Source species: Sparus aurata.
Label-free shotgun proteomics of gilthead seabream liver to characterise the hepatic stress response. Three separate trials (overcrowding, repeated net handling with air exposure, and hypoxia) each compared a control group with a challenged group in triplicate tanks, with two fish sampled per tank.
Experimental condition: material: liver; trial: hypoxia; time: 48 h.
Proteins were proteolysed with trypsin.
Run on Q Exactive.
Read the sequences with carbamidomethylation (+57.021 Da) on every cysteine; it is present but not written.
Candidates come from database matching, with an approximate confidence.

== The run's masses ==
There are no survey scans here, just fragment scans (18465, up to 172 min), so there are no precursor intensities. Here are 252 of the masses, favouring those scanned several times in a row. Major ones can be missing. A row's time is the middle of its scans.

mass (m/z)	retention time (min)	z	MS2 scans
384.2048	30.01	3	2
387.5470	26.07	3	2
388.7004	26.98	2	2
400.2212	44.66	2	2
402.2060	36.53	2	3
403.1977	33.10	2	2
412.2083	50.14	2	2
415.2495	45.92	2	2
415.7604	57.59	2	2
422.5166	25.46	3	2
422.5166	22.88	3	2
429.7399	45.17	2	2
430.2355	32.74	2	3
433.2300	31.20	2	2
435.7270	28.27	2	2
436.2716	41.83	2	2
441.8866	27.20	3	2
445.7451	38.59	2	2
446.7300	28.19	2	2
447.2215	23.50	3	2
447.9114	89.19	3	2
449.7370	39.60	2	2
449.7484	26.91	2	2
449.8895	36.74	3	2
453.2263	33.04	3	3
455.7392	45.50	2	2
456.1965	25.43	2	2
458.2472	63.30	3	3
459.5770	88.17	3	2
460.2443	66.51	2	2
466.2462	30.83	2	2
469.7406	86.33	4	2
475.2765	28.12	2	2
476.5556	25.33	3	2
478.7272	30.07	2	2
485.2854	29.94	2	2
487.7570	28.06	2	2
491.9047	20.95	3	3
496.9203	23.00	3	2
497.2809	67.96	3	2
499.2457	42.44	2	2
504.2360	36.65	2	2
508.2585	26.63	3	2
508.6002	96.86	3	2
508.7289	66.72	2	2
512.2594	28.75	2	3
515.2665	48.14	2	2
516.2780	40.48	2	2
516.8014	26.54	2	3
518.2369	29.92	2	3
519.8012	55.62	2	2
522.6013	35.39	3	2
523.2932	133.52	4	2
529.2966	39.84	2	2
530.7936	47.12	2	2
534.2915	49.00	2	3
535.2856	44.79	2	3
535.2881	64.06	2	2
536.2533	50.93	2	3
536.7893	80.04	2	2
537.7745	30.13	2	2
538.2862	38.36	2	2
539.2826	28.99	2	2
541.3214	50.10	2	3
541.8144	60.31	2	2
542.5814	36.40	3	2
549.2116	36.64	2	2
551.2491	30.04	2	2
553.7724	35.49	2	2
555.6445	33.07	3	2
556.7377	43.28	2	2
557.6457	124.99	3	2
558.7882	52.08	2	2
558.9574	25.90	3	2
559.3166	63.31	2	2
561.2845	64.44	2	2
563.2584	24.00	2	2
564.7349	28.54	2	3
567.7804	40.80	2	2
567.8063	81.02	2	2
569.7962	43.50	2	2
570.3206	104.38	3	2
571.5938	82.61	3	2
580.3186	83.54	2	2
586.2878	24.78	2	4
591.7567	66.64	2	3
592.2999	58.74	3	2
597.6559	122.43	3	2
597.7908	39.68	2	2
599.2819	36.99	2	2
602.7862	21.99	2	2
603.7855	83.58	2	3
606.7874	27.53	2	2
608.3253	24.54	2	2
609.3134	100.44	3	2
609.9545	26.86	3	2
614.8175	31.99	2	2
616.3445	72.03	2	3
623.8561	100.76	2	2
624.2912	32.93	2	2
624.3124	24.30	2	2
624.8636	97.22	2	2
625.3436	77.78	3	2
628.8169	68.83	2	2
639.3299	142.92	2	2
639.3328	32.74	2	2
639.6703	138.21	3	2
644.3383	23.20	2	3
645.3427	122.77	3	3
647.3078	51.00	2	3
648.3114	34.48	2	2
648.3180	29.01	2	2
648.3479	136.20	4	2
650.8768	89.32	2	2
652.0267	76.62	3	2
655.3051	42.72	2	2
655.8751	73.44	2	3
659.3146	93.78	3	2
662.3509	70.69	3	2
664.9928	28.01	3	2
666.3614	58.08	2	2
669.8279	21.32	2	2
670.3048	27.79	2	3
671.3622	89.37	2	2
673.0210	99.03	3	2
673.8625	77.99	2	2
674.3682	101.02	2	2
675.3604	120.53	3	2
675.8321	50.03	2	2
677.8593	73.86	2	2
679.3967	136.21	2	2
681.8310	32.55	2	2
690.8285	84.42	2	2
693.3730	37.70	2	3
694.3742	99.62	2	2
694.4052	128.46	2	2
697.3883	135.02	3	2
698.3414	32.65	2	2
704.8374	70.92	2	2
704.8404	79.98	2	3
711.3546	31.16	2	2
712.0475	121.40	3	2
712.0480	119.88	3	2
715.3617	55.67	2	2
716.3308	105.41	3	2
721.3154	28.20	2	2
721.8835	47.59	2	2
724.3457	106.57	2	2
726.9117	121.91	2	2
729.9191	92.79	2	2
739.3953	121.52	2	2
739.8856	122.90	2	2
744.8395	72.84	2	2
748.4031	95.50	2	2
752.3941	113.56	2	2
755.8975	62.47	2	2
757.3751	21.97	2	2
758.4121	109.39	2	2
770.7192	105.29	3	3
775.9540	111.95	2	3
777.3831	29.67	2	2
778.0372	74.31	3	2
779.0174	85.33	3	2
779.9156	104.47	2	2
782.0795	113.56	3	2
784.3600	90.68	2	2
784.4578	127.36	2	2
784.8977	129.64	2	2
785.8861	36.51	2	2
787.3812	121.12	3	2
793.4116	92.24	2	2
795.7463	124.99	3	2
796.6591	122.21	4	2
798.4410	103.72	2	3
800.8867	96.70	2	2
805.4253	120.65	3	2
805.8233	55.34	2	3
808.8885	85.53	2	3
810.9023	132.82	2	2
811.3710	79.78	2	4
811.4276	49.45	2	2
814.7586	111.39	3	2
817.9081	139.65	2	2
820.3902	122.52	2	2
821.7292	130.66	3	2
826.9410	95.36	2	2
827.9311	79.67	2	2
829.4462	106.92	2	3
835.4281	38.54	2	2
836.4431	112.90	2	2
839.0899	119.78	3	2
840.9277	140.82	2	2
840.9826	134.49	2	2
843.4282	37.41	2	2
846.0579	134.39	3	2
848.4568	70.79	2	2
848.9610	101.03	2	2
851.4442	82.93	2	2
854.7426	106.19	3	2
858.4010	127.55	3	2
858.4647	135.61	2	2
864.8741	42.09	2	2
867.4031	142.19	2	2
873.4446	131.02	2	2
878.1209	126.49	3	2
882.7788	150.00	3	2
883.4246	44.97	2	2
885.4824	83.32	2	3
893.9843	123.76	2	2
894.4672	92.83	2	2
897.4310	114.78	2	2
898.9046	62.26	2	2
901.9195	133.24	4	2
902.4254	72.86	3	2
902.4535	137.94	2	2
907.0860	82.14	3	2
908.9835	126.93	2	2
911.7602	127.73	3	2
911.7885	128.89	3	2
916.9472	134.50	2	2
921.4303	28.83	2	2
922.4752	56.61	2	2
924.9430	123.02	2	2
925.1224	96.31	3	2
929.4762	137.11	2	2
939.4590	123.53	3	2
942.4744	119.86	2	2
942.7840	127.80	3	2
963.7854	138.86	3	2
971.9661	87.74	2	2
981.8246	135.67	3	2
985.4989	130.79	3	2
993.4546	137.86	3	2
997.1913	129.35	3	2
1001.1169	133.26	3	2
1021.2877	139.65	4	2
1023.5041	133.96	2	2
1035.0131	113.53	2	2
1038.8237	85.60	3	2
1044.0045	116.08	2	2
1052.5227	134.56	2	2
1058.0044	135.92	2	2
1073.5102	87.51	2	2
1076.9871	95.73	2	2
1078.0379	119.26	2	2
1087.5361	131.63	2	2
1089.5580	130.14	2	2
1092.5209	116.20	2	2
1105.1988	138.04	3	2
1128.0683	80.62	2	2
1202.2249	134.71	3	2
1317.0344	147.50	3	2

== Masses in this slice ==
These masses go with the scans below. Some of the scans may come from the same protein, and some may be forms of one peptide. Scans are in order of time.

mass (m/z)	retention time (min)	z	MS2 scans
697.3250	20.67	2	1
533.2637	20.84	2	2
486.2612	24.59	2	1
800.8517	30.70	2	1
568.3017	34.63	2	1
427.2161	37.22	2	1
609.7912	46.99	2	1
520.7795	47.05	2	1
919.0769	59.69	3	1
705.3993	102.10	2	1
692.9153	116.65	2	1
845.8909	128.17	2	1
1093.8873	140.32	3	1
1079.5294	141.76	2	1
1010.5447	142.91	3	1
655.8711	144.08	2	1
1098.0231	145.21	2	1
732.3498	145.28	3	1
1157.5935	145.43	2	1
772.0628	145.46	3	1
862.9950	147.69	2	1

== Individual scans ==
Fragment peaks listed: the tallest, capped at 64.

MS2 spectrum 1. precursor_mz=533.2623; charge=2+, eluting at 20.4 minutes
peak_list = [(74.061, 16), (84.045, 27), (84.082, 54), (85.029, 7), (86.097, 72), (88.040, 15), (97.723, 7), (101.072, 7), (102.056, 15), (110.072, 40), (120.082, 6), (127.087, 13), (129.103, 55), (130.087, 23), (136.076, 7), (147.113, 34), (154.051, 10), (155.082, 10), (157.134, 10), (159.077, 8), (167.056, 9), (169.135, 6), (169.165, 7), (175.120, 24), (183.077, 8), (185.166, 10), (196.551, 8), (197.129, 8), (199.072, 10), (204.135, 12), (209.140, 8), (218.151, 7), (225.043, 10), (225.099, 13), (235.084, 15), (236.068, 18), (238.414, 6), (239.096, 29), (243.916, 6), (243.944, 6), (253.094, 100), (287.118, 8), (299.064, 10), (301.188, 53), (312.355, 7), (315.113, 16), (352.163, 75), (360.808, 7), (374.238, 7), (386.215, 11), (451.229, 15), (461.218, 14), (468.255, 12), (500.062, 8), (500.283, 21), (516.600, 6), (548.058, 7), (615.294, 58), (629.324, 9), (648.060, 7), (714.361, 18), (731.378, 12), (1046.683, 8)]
Ranking:
* DHVVPGCPGK (high)
From: Triokinase/FMN cyclase (TKFC, A0A671VJH6)
Peak labels: 84.082 = immonium K-17, 88.040 = a1, 110.072 = immonium H, 127.087 = internal PG-28, 129.103 = y1-18, 130.087 = y1-17, 147.113 = y1, 155.082 = internal PG, 169.135 = internal VP-28, 197.129 = internal VP, 204.135 = y2, 225.099 = a2, 235.084 = b2-18, 253.094 = b2, 301.188 = y3, 315.113 = internal PGC, 352.163 = b3, 451.229 = b4, 461.218 = y4, 615.294 = y6, 714.361 = y7

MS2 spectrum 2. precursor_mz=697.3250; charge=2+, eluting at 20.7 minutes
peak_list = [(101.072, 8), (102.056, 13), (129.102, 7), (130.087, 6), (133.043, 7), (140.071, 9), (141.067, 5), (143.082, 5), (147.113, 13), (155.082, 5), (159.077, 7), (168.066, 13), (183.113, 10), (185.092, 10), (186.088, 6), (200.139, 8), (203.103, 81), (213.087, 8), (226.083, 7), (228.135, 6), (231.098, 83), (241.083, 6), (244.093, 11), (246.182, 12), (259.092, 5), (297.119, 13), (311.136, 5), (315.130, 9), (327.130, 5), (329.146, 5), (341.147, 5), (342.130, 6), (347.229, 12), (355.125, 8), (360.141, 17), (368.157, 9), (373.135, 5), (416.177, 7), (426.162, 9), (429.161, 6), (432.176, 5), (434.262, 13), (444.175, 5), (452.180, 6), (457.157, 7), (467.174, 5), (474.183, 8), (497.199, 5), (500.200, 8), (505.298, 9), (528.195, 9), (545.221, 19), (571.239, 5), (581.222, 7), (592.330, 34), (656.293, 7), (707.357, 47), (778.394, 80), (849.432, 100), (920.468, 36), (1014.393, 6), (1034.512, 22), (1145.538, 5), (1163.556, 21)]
Ranking:
* TEENAAADSASTVK (high)
From: Scaffold attachment factor B (safb, A0A671VNI5)
Peak labels: 102.056 = immonium E, 129.102 = y1-18, 130.087 = y1-17, 141.067 = internal SA-18, 143.082 = internal AA, 147.113 = y1, 159.077 = internal SA, 186.088 = internal NA, 203.103 = a2, 213.087 = b2-18, 226.083 = internal EN-18, 231.098 = b2, 241.083 = internal EE-18, 244.093 = internal EN, 246.182 = y2, 259.092 = internal EE, 297.119 = internal ENA-18, 315.130 = internal ENA, 329.146 = internal AAAD, 342.130 = b3-18, 347.229 = y3, 355.125 = internal EEN-18, 360.141 = b3, 373.135 = internal EEN, 434.262 = y4, 444.175 = internal EENA, 457.157 = b4-17, 474.183 = b4, 505.298 = y5, 528.195 = b5-17, 545.221 = b5, 592.330 = y6, 707.357 = y7, 778.394 = y8, 849.432 = y9, 920.468 = y10, 1034.512 = y11, 1145.538 = y12-18, 1163.556 = y12

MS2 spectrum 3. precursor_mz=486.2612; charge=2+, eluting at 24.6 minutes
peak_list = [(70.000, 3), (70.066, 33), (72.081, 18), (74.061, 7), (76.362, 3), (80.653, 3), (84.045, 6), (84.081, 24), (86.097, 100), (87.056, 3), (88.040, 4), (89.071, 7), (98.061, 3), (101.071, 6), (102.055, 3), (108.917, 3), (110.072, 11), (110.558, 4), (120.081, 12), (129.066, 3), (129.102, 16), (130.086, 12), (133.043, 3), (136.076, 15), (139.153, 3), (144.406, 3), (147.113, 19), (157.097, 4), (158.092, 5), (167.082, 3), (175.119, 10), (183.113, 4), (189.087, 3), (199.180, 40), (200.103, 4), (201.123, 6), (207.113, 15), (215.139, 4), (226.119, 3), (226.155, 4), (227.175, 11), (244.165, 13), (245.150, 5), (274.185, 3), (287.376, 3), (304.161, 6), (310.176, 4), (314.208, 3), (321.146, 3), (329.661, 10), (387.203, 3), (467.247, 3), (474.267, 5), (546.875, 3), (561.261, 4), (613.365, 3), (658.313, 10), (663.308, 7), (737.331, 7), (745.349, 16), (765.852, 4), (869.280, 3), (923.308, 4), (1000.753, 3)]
Ranking:
* LISPQEER (fairly high)
From: Ubiquitin carboxyl-terminal hydrolase (USP10, A0A671XRC6)
Peak labels: 70.066 = immonium P, 84.045 = immonium E-18, 86.097 = immonium L/I, 101.071 = immonium Q, 102.055 = immonium E, 158.092 = y1-17, 175.119 = y1, 183.113 = internal IS-18, 199.180 = a2, 201.123 = internal IS, 226.119 = internal PQ, 227.175 = b2, 304.161 = y2, 314.208 = b3, 321.146 = y5-17(2+), 329.661 = y5(2+), 561.261 = y4, 658.313 = y5, 745.349 = y6

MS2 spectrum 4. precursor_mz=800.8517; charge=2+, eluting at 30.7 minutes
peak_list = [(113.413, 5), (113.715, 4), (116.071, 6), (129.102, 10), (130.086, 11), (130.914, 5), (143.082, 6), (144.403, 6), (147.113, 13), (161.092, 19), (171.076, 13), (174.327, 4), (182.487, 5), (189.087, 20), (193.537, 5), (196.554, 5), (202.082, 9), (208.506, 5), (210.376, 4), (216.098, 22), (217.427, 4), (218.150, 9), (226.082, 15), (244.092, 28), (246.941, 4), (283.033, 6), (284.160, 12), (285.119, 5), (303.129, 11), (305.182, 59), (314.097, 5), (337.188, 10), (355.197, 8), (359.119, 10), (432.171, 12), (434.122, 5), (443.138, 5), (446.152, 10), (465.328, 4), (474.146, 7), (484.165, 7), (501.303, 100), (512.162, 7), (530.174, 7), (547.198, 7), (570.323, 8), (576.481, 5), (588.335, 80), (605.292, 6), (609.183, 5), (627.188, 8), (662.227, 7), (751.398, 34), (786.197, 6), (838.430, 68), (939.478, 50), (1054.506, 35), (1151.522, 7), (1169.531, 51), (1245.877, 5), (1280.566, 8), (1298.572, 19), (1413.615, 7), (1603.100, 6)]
Ranking:
* TSNEDDTSYSPVSAK (high)
From: Lysosome membrane protein 2-like (LOC115592573, A0A671V3F1)
Peak labels: 129.102 = y1-18, 130.086 = y1-17, 147.113 = y1, 161.092 = a2, 171.076 = b2-18, 189.087 = b2, 202.082 = internal SN, 216.098 = internal NE-28, 218.150 = y2, 226.082 = internal NE-18, 244.092 = internal NE, 284.160 = internal SPV, 285.119 = b3-18, 303.129 = b3, 305.182 = y3, 355.197 = internal PVSA, 359.119 = internal NED, 432.171 = b4, 446.152 = internal SNED, 474.146 = internal NEDD, 501.303 = y5, 530.174 = b5-17, 547.198 = b5, 570.323 = y6-18, 588.335 = y6, 662.227 = b6, 751.398 = y7, 838.430 = y8, 939.478 = y9, 1054.506 = y10, 1151.522 = y11-18, 1169.531 = y11, 1280.566 = y12-18, 1298.572 = y12

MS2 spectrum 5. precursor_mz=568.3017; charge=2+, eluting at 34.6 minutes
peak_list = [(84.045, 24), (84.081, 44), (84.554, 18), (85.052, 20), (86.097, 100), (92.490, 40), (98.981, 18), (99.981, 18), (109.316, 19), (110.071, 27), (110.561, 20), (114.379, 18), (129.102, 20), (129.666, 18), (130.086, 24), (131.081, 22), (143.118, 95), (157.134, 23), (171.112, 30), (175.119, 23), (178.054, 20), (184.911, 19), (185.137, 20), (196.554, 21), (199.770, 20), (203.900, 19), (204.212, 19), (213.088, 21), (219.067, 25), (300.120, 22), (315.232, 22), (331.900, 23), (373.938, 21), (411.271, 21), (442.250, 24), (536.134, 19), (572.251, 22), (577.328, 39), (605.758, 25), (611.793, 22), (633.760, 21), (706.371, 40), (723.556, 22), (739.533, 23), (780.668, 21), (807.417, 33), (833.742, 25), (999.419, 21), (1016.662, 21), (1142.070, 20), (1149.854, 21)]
Ranking:
* GLGTTESTLTR (high)
From: Annexin (anxa3b, A0A671W8I4)
Peak labels: 84.045 = immonium E-18, 86.097 = immonium L/I, 143.118 = a2, 171.112 = b2, 175.119 = y1, 577.328 = y5, 706.371 = y6, 807.417 = y7

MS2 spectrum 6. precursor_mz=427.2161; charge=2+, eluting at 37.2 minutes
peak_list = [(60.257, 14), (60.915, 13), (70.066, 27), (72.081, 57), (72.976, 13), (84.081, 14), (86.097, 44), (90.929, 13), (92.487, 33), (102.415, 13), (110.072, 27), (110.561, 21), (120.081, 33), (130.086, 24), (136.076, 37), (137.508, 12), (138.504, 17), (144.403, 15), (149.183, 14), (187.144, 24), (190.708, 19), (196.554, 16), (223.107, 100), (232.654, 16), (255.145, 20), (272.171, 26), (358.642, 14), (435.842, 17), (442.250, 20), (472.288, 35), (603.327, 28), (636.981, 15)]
Ranking:
* SYMTVPR (high)
From: Triokinase/FMN cyclase (TKFC, A0A671VJH6)
Peak labels: 70.066 = immonium P, 72.081 = immonium V, 136.076 = immonium Y, 223.107 = a2, 255.145 = y2-17, 272.171 = y2, 472.288 = y4, 603.327 = y5

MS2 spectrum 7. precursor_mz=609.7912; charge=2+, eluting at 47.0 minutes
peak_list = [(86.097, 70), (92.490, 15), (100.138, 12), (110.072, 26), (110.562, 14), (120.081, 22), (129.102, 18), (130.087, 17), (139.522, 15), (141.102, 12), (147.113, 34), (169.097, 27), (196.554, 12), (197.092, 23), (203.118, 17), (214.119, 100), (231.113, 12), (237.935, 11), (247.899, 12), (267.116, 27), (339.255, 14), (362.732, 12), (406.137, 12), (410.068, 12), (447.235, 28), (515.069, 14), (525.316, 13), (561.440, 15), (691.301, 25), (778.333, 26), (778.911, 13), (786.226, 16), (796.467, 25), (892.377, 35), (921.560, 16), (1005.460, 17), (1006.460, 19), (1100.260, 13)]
Ranking:
* VNLNSDEGGWK (high)
From: Mono-ADP ribosylhydrolase 1 (MACROD1, A0A671X1P6)
Peak labels: 86.097 = immonium L/I, 129.102 = y1-18, 130.087 = y1-17, 147.113 = y1, 197.092 = b2-17, 214.119 = b2, 447.235 = y4, 691.301 = y6, 778.333 = y7, 892.377 = y8, 1005.460 = y9, 1006.460 = y9 isotope

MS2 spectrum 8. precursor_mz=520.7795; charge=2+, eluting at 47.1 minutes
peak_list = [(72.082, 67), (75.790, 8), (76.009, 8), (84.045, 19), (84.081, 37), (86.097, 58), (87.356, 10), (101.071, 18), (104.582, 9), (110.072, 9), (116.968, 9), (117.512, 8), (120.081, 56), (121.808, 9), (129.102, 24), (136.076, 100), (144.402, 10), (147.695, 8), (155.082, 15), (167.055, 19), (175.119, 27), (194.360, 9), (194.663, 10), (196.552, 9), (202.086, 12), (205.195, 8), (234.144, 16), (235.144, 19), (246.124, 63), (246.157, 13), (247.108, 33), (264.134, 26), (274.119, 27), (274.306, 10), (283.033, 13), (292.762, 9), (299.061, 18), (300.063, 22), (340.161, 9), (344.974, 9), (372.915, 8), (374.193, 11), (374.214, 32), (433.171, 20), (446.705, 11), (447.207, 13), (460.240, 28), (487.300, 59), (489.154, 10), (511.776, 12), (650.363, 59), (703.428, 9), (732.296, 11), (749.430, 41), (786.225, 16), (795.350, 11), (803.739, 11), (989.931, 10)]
Ranking:
* QYVYLQAR (high)
From: Complement C3-like (LOC115582874, A0A671YQN5)
Peak labels: 72.082 = immonium V, 84.045 = immonium Q-17, 86.097 = immonium L/I, 101.071 = a1, 136.076 = immonium Y, 175.119 = y1, 246.157 = y2, 264.134 = a2, 274.119 = b2-18, 374.214 = y3, 487.300 = y4, 511.776 = prec-18(2+), 650.363 = y5, 749.430 = y6

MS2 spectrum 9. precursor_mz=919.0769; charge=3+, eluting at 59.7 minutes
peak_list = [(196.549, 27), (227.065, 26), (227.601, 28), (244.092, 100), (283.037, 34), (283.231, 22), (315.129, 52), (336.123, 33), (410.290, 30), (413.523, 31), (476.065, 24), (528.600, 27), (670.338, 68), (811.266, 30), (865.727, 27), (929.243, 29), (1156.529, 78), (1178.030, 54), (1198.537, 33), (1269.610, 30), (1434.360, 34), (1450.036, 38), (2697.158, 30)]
Ranking:
* DQASPEETSTTAHMLPCTQPAEEPK (low)
From: Monocarboxylate transporter 10 (SLC16A2, A0A671WG38), if the peptide is right
Peak labels: 227.065 = b2-17, 244.092 = b2, 315.129 = b3, 670.338 = y6, 1156.529 = y10, 1269.610 = y11

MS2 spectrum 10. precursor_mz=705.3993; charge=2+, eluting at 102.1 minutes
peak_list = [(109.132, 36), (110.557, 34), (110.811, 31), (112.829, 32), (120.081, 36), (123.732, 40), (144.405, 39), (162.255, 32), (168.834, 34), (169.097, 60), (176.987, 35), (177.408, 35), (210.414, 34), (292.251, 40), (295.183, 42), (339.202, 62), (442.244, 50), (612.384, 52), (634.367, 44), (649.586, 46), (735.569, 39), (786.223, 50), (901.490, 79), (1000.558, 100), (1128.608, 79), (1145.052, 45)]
Ranking:
* APLQVMSAPNLLR (fairly high)
From: Complement C3-like (LOC115582874, A0A671YQN5)
Peak labels: 169.097 = b2, 339.202 = internal PLQ, 442.244 = y8-18(2+), 612.384 = y5, 901.490 = y8, 1000.558 = y9, 1128.608 = y10

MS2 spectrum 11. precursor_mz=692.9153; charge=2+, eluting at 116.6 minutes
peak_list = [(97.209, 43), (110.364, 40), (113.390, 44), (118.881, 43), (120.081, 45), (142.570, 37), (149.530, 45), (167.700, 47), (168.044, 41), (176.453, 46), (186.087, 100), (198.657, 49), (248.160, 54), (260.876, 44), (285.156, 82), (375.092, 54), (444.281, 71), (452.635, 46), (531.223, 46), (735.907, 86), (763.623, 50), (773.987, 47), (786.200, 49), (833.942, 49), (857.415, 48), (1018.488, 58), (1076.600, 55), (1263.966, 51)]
Ranking:
* GQVMISLIVPVTK (fairly high)
From: Complement C3-like (LOC115582874, A0A671YQN5)
Peak labels: 186.087 = b2, 248.160 = y2, 285.156 = b3, 444.281 = y4

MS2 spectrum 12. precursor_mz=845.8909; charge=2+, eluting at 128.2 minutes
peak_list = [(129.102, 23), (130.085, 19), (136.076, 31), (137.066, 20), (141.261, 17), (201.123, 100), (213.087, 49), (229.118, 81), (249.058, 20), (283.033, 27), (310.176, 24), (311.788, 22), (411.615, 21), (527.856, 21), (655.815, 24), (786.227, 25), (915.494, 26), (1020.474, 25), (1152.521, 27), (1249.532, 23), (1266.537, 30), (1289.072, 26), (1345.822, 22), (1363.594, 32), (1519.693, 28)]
Ranking:
* DLVPDMSNFYAQYK (fairly high)
From: Succinate dehydrogenase [ubiquinone] iron-sulfur subunit, mitochondrial (SDHB, A0A671VKF0)
Peak labels: 129.102 = y1-18, 130.085 = y1-17, 136.076 = immonium Y, 201.123 = a2, 213.087 = internal PD, 229.118 = b2, 310.176 = y2, 1020.474 = y8, 1266.537 = y10, 1363.594 = y11

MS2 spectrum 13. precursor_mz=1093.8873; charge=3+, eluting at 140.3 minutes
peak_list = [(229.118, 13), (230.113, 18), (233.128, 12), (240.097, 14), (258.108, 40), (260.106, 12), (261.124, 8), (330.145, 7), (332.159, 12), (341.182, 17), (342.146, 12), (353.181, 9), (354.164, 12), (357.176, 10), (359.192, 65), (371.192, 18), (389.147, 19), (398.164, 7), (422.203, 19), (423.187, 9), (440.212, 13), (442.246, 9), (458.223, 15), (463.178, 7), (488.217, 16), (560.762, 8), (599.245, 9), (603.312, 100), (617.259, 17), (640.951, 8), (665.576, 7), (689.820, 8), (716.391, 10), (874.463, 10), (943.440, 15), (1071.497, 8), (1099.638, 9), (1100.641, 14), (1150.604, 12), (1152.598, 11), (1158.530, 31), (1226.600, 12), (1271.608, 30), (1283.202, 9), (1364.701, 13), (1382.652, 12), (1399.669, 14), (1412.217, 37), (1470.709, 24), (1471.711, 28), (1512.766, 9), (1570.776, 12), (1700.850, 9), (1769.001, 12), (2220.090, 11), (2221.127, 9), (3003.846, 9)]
Ranking:
* QELSPYASTPVAASQNKLEDLYSAIPFPDK (fairly high)
From: Zgc:162396 (zgc:162396, A0A671VYS5)
Peak labels: 230.113 = a2, 240.097 = b2-18, 258.108 = b2, 332.159 = internal PYA, 341.182 = y3-18, 353.181 = b3-18, 354.164 = b3-17, 357.176 = internal ASTP, 359.192 = y3, 371.192 = b3, 423.187 = internal YAST, 440.212 = b4-18, 458.223 = b4, 603.312 = y5, 716.391 = y6, 874.463 = y8, 1150.604 = y10, 1226.600 = b12-18
Likely interfering peptide: EVMQEVAQLSQFDEELYK [z=2] - 229.118 = b2, 488.217 = b4, 617.259 = b5, 943.440 = y7, 1071.497 = y8, 1158.530 = y9, 1271.608 = y10, 1399.669 = y11, 1470.709 = y12

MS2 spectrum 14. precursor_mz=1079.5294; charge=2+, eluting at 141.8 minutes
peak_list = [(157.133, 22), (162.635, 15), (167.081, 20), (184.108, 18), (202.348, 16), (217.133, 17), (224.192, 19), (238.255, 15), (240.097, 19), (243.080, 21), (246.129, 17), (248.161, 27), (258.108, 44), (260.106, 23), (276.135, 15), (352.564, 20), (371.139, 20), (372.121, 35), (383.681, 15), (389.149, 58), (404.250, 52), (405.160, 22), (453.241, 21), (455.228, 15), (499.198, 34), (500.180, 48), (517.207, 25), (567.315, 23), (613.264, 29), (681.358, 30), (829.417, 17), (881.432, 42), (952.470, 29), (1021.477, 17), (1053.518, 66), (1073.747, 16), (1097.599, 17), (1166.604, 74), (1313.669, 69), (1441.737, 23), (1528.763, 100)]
Ranking:
* QMEQISQFLTAAENYGVTK (high)
From: Transgelin (TAGLN, A0A671TGS5)
Peak labels: 240.097 = internal EQ-18, 243.080 = b2-17, 248.161 = y2, 258.108 = internal EQ, 260.106 = b2, 276.135 = internal QF, 371.139 = b3-18, 372.121 = b3-17, 389.149 = b3, 404.250 = y4, 499.198 = b4-18, 500.180 = b4-17, 517.207 = b4, 567.315 = y5, 613.264 = b5-17, 681.358 = y6, 881.432 = y8, 952.470 = y9, 1053.518 = y10, 1166.604 = y11, 1313.669 = y12, 1441.737 = y13, 1528.763 = y14

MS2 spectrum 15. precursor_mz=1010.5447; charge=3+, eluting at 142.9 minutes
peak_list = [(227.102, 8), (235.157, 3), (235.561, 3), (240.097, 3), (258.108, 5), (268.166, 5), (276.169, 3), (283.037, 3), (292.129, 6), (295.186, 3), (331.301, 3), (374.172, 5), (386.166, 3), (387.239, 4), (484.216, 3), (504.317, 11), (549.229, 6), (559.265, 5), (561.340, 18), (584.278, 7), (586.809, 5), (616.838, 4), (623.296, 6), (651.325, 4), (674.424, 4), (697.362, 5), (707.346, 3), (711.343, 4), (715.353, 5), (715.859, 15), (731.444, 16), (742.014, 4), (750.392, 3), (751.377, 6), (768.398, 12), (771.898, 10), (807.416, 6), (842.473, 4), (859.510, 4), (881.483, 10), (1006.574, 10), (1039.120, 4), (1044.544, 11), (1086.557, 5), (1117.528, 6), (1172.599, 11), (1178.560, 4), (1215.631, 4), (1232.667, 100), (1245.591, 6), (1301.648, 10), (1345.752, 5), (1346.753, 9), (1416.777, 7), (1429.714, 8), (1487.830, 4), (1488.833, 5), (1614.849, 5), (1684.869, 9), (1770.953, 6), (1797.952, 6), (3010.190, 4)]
Ranking:
* LAPSRQDIYQEQLAAIPEFQGLGPLFK (high)
From: Coatomer subunit gamma (COPG2, A0A671Z1E9)
Peak labels: 227.102 = internal PE, 240.097 = internal QE-18, 258.108 = internal QE, 268.166 = internal LGP, 276.169 = y2-18, 292.129 = internal YQ, 374.172 = internal PEF, 386.166 = internal QEQ, 504.317 = y4, 549.229 = internal YQEQ, 561.340 = y5, 584.278 = internal PSRQD, 586.809 = b10(2+), 616.838 = y11(2+), 651.325 = b11(2+), 674.424 = y6, 697.362 = internal PSRQDI, 715.353 = b12(2+), 731.444 = y7, 750.392 = b7-18, 751.377 = b7-17, 768.398 = b7, 771.898 = b13(2+), 807.416 = b14(2+), 842.473 = y8-17, 859.510 = y8, 881.483 = b8, 1006.574 = y9, 1044.544 = b9, 1172.599 = b10, 1215.631 = y11-17, 1232.667 = y11, 1301.648 = b11, 1345.752 = y12, 1416.777 = y13, 1429.714 = b12, 1487.830 = y14, 1488.833 = y14 isotope, 1684.869 = b15, 1797.952 = b16

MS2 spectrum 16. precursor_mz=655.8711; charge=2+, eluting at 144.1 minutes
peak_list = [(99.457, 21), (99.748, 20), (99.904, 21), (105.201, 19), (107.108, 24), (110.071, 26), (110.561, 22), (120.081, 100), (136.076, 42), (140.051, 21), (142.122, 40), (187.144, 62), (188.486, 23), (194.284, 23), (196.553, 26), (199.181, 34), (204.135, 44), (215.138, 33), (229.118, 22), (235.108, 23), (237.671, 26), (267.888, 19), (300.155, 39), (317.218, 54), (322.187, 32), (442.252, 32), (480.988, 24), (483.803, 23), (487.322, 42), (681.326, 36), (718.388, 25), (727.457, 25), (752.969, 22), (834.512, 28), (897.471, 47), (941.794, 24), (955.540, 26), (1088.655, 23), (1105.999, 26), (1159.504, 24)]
Ranking:
* LTDFSFLAVLGK (fairly high)
From: Protein kinase C (PRKCA, A0A671UE76)
Peak labels: 120.081 = immonium F, 187.144 = a2, 204.135 = y2, 215.138 = b2, 317.218 = y3, 487.322 = y5, 834.512 = y8

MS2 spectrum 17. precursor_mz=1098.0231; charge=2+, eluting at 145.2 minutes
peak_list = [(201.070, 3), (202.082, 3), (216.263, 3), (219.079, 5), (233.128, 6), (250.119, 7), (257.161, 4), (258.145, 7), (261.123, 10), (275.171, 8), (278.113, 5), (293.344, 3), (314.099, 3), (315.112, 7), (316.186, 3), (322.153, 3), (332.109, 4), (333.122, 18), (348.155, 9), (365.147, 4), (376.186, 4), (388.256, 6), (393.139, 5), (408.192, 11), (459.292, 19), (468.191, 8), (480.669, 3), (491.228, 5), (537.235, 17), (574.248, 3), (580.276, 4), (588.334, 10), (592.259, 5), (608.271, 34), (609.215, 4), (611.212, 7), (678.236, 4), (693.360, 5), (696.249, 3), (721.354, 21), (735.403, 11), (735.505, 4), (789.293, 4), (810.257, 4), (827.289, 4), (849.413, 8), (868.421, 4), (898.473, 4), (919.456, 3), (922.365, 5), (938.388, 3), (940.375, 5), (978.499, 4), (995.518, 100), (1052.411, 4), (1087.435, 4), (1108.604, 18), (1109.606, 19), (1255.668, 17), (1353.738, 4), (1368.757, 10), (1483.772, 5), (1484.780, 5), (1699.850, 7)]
Ranking:
* MSNYDTDLFIPYFEAIQK (high)
From: Alanine--tRNA ligase (AARS, A0A671VHR4)
Peak labels: 201.070 = b2-18, 202.082 = internal SN, 219.079 = b2, 233.128 = internal PY-28, 250.119 = internal NY-28, 257.161 = y2-18, 258.145 = y2-17, 261.123 = internal PY, 275.171 = y2, 278.113 = internal NY, 314.099 = internal DTD-18, 315.112 = b3-18, 332.109 = internal DTD, 333.122 = b3, 348.155 = internal FEA, 365.147 = internal SNY, 376.186 = internal DLF, 388.256 = y3, 393.139 = internal NYD, 408.192 = internal PYF, 459.292 = y4, 537.235 = internal PYFE, 588.334 = y5, 608.271 = internal PYFEA, 611.212 = b5, 721.354 = internal PYFEAI, 735.403 = y6, 810.257 = b7-17, 827.289 = b7, 898.473 = y7, 922.365 = b8-18, 940.375 = b8, 978.499 = y8-17, 995.518 = y8, 1087.435 = b9, 1108.604 = y9, 1109.606 = y9 isotope, 1255.668 = y10, 1368.757 = y11, 1483.772 = y12, 1484.780 = y12 isotope, 1699.850 = y14

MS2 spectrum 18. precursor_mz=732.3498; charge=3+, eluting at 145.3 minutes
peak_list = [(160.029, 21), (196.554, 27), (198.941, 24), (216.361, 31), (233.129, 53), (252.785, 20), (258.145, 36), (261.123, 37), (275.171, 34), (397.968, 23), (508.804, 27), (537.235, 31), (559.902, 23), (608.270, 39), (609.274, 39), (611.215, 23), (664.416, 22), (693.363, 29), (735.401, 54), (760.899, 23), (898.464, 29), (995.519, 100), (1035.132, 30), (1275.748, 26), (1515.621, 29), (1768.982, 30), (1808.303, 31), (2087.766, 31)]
Same neutral mass as scan 17, at another charge and at about the same time. Shared peaks include that scan's b5, y2, y6, y7 and y8.
Ranking:
* MSNYDTDLFIPYFEAIQK (fairly high)
From: Alanine--tRNA ligase (AARS, A0A671VHR4)
Peak labels: 258.145 = y2-17, 275.171 = y2, 537.235 = internal PYFE, 608.270 = internal PYFEA, 611.215 = b5, 735.401 = y6, 898.464 = y7, 995.519 = y8

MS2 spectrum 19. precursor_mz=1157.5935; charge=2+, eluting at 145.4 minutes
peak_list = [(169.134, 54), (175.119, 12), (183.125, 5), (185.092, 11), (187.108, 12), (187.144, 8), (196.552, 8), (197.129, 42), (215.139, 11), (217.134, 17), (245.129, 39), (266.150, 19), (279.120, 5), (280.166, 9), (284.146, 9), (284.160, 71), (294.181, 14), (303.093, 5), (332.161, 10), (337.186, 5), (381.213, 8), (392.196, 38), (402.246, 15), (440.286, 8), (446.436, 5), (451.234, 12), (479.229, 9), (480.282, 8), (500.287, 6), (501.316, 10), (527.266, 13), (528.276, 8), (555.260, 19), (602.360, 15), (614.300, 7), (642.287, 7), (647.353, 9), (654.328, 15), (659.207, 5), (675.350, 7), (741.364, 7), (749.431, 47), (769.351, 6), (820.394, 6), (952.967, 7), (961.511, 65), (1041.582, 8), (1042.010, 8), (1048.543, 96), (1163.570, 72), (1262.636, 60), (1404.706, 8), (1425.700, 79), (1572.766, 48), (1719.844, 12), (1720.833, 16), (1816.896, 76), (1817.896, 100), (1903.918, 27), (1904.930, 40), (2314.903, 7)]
Ranking:
* LTPVSPFFYVDSPDFTVNIR (high)
From: Complement C3-like (LOC115582874, A0A671YQN5)
Peak labels: 175.119 = y1, 185.092 = internal SP, 187.108 = internal VS, 187.144 = a2, 197.129 = b2-18, 215.139 = b2, 217.134 = internal PF-28, 245.129 = internal PF, 266.150 = internal PVS-18, 284.160 = internal PVS, 294.181 = b3-18, 332.161 = internal SPF, 381.213 = internal PVSP, 392.196 = internal PFF, 402.246 = y3, 479.229 = internal SPFF, 480.282 = b5-18, 501.316 = y4, 555.260 = internal PFFY, 602.360 = y5, 654.328 = internal PFFYV, 675.350 = internal PVSPFF, 749.431 = y6, 769.351 = internal PFFYVD, 961.511 = y8, 1042.010 = y18-17(2+), 1048.543 = y9, 1163.570 = y10, 1262.636 = y11, 1425.700 = y12, 1572.766 = y13, 1719.844 = y14, 1720.833 = y14 isotope, 1816.896 = y15, 1817.896 = y15 isotope, 1903.918 = y16, 1904.930 = y16 isotope

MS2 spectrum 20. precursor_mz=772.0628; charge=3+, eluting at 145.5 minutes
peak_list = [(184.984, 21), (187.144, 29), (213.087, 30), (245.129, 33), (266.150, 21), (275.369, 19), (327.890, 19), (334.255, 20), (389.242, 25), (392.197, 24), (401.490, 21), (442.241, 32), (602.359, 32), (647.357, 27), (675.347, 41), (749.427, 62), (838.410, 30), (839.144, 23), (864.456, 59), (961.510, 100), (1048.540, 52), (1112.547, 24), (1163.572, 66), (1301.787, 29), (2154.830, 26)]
The same neutral mass as scan 19, at another charge and at about the same time. Shared peaks include scan 19's y5, y6, y8, y9 and y10.
Ranking:
* LTPVSPFFYVDSPDFTVNIR (fairly high)
From: Complement C3-like (LOC115582874, A0A671YQN5)
Peak labels: 187.144 = a2, 213.087 = internal PD, 245.129 = internal PF, 392.197 = internal PFF, 602.359 = y5, 675.347 = internal PVSPFF, 749.427 = y6, 864.456 = y7, 961.510 = y8, 1048.540 = y9, 1163.572 = y10

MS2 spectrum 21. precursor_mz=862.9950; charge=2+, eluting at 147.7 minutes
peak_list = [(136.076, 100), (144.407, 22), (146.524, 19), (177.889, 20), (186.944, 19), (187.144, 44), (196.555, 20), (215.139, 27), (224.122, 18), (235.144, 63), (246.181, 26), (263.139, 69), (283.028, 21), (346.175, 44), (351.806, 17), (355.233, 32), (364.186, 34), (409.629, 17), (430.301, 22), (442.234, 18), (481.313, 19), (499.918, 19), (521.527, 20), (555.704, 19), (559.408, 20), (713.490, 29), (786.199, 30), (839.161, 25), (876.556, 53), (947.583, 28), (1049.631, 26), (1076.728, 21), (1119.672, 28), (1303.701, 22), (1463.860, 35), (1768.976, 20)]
Ranking:
* VYTLEATAYGLLALVK (high)
From: Complement C3-like (LOC115582874, A0A671YQN5)
Peak labels: 136.076 = immonium Y, 187.144 = internal TL-28, 215.139 = internal TL, 235.144 = a2, 246.181 = y2, 263.139 = b2, 346.175 = b3-18, 355.233 = internal GLLA, 364.186 = b3, 430.301 = y4, 713.490 = y7, 876.556 = y8, 947.583 = y9, 1119.672 = y11

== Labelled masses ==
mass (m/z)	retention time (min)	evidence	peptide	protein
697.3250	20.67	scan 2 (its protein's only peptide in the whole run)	TEENAAADSASTVK	safb (rests on one peptide)
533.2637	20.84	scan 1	DHVVPGCPGK	TKFC
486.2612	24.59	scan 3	LISPQEER	USP10
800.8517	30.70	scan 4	TSNEDDTSYSPVSAK	Lysosome membrane protein 2-like (A0A671V3F1)
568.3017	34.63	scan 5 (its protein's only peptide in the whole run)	GLGTTESTLTR	anxa3b (rests on one peptide)
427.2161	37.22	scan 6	SYMTVPR	TKFC
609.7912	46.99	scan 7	VNLNSDEGGWK	MACROD1
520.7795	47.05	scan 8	QYVYLQAR	Complement C3-like (A0A671YQN5)
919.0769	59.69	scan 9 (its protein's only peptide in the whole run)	DQASPEETSTTAHMLPCTQPAEEPK (uncertain)	SLC16A2, if the peptide is right (rests on one peptide)
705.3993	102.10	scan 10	APLQVMSAPNLLR	Complement C3-like (A0A671YQN5)
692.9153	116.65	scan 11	GQVMISLIVPVTK	Complement C3-like (A0A671YQN5)
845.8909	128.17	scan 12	DLVPDMSNFYAQYK	SDHB
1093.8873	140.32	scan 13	QELSPYASTPVAASQNKLEDLYSAIPFPDK	Zgc:162396 (A0A671VYS5)
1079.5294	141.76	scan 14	QMEQISQFLTAAENYGVTK	TAGLN
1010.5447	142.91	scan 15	LAPSRQDIYQEQLAAIPEFQGLGPLFK	COPG2
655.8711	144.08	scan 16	LTDFSFLAVLGK	PRKCA
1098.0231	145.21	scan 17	MSNYDTDLFIPYFEAIQK	AARS
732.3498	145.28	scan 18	MSNYDTDLFIPYFEAIQK	AARS
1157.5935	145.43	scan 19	LTPVSPFFYVDSPDFTVNIR	Complement C3-like (A0A671YQN5)
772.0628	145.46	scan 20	LTPVSPFFYVDSPDFTVNIR	Complement C3-like (A0A671YQN5)
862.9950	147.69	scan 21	VYTLEATAYGLLALVK	Complement C3-like (A0A671YQN5)

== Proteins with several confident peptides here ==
- Scans 1 and 6: 2 peptides of Triokinase/FMN cyclase (TKFC, A0A671VJH6). These scans cover residues 349-355 and 422-431 of its 583 residues.
- Scans 8, 10, 11, 19, 20 and 21: 5 peptides of Complement C3-like (LOC115582874, A0A671YQN5). These scans cover residues 24-36, 105-112, 243-262, 508-520 and 1222-1237 of its 1660 residues.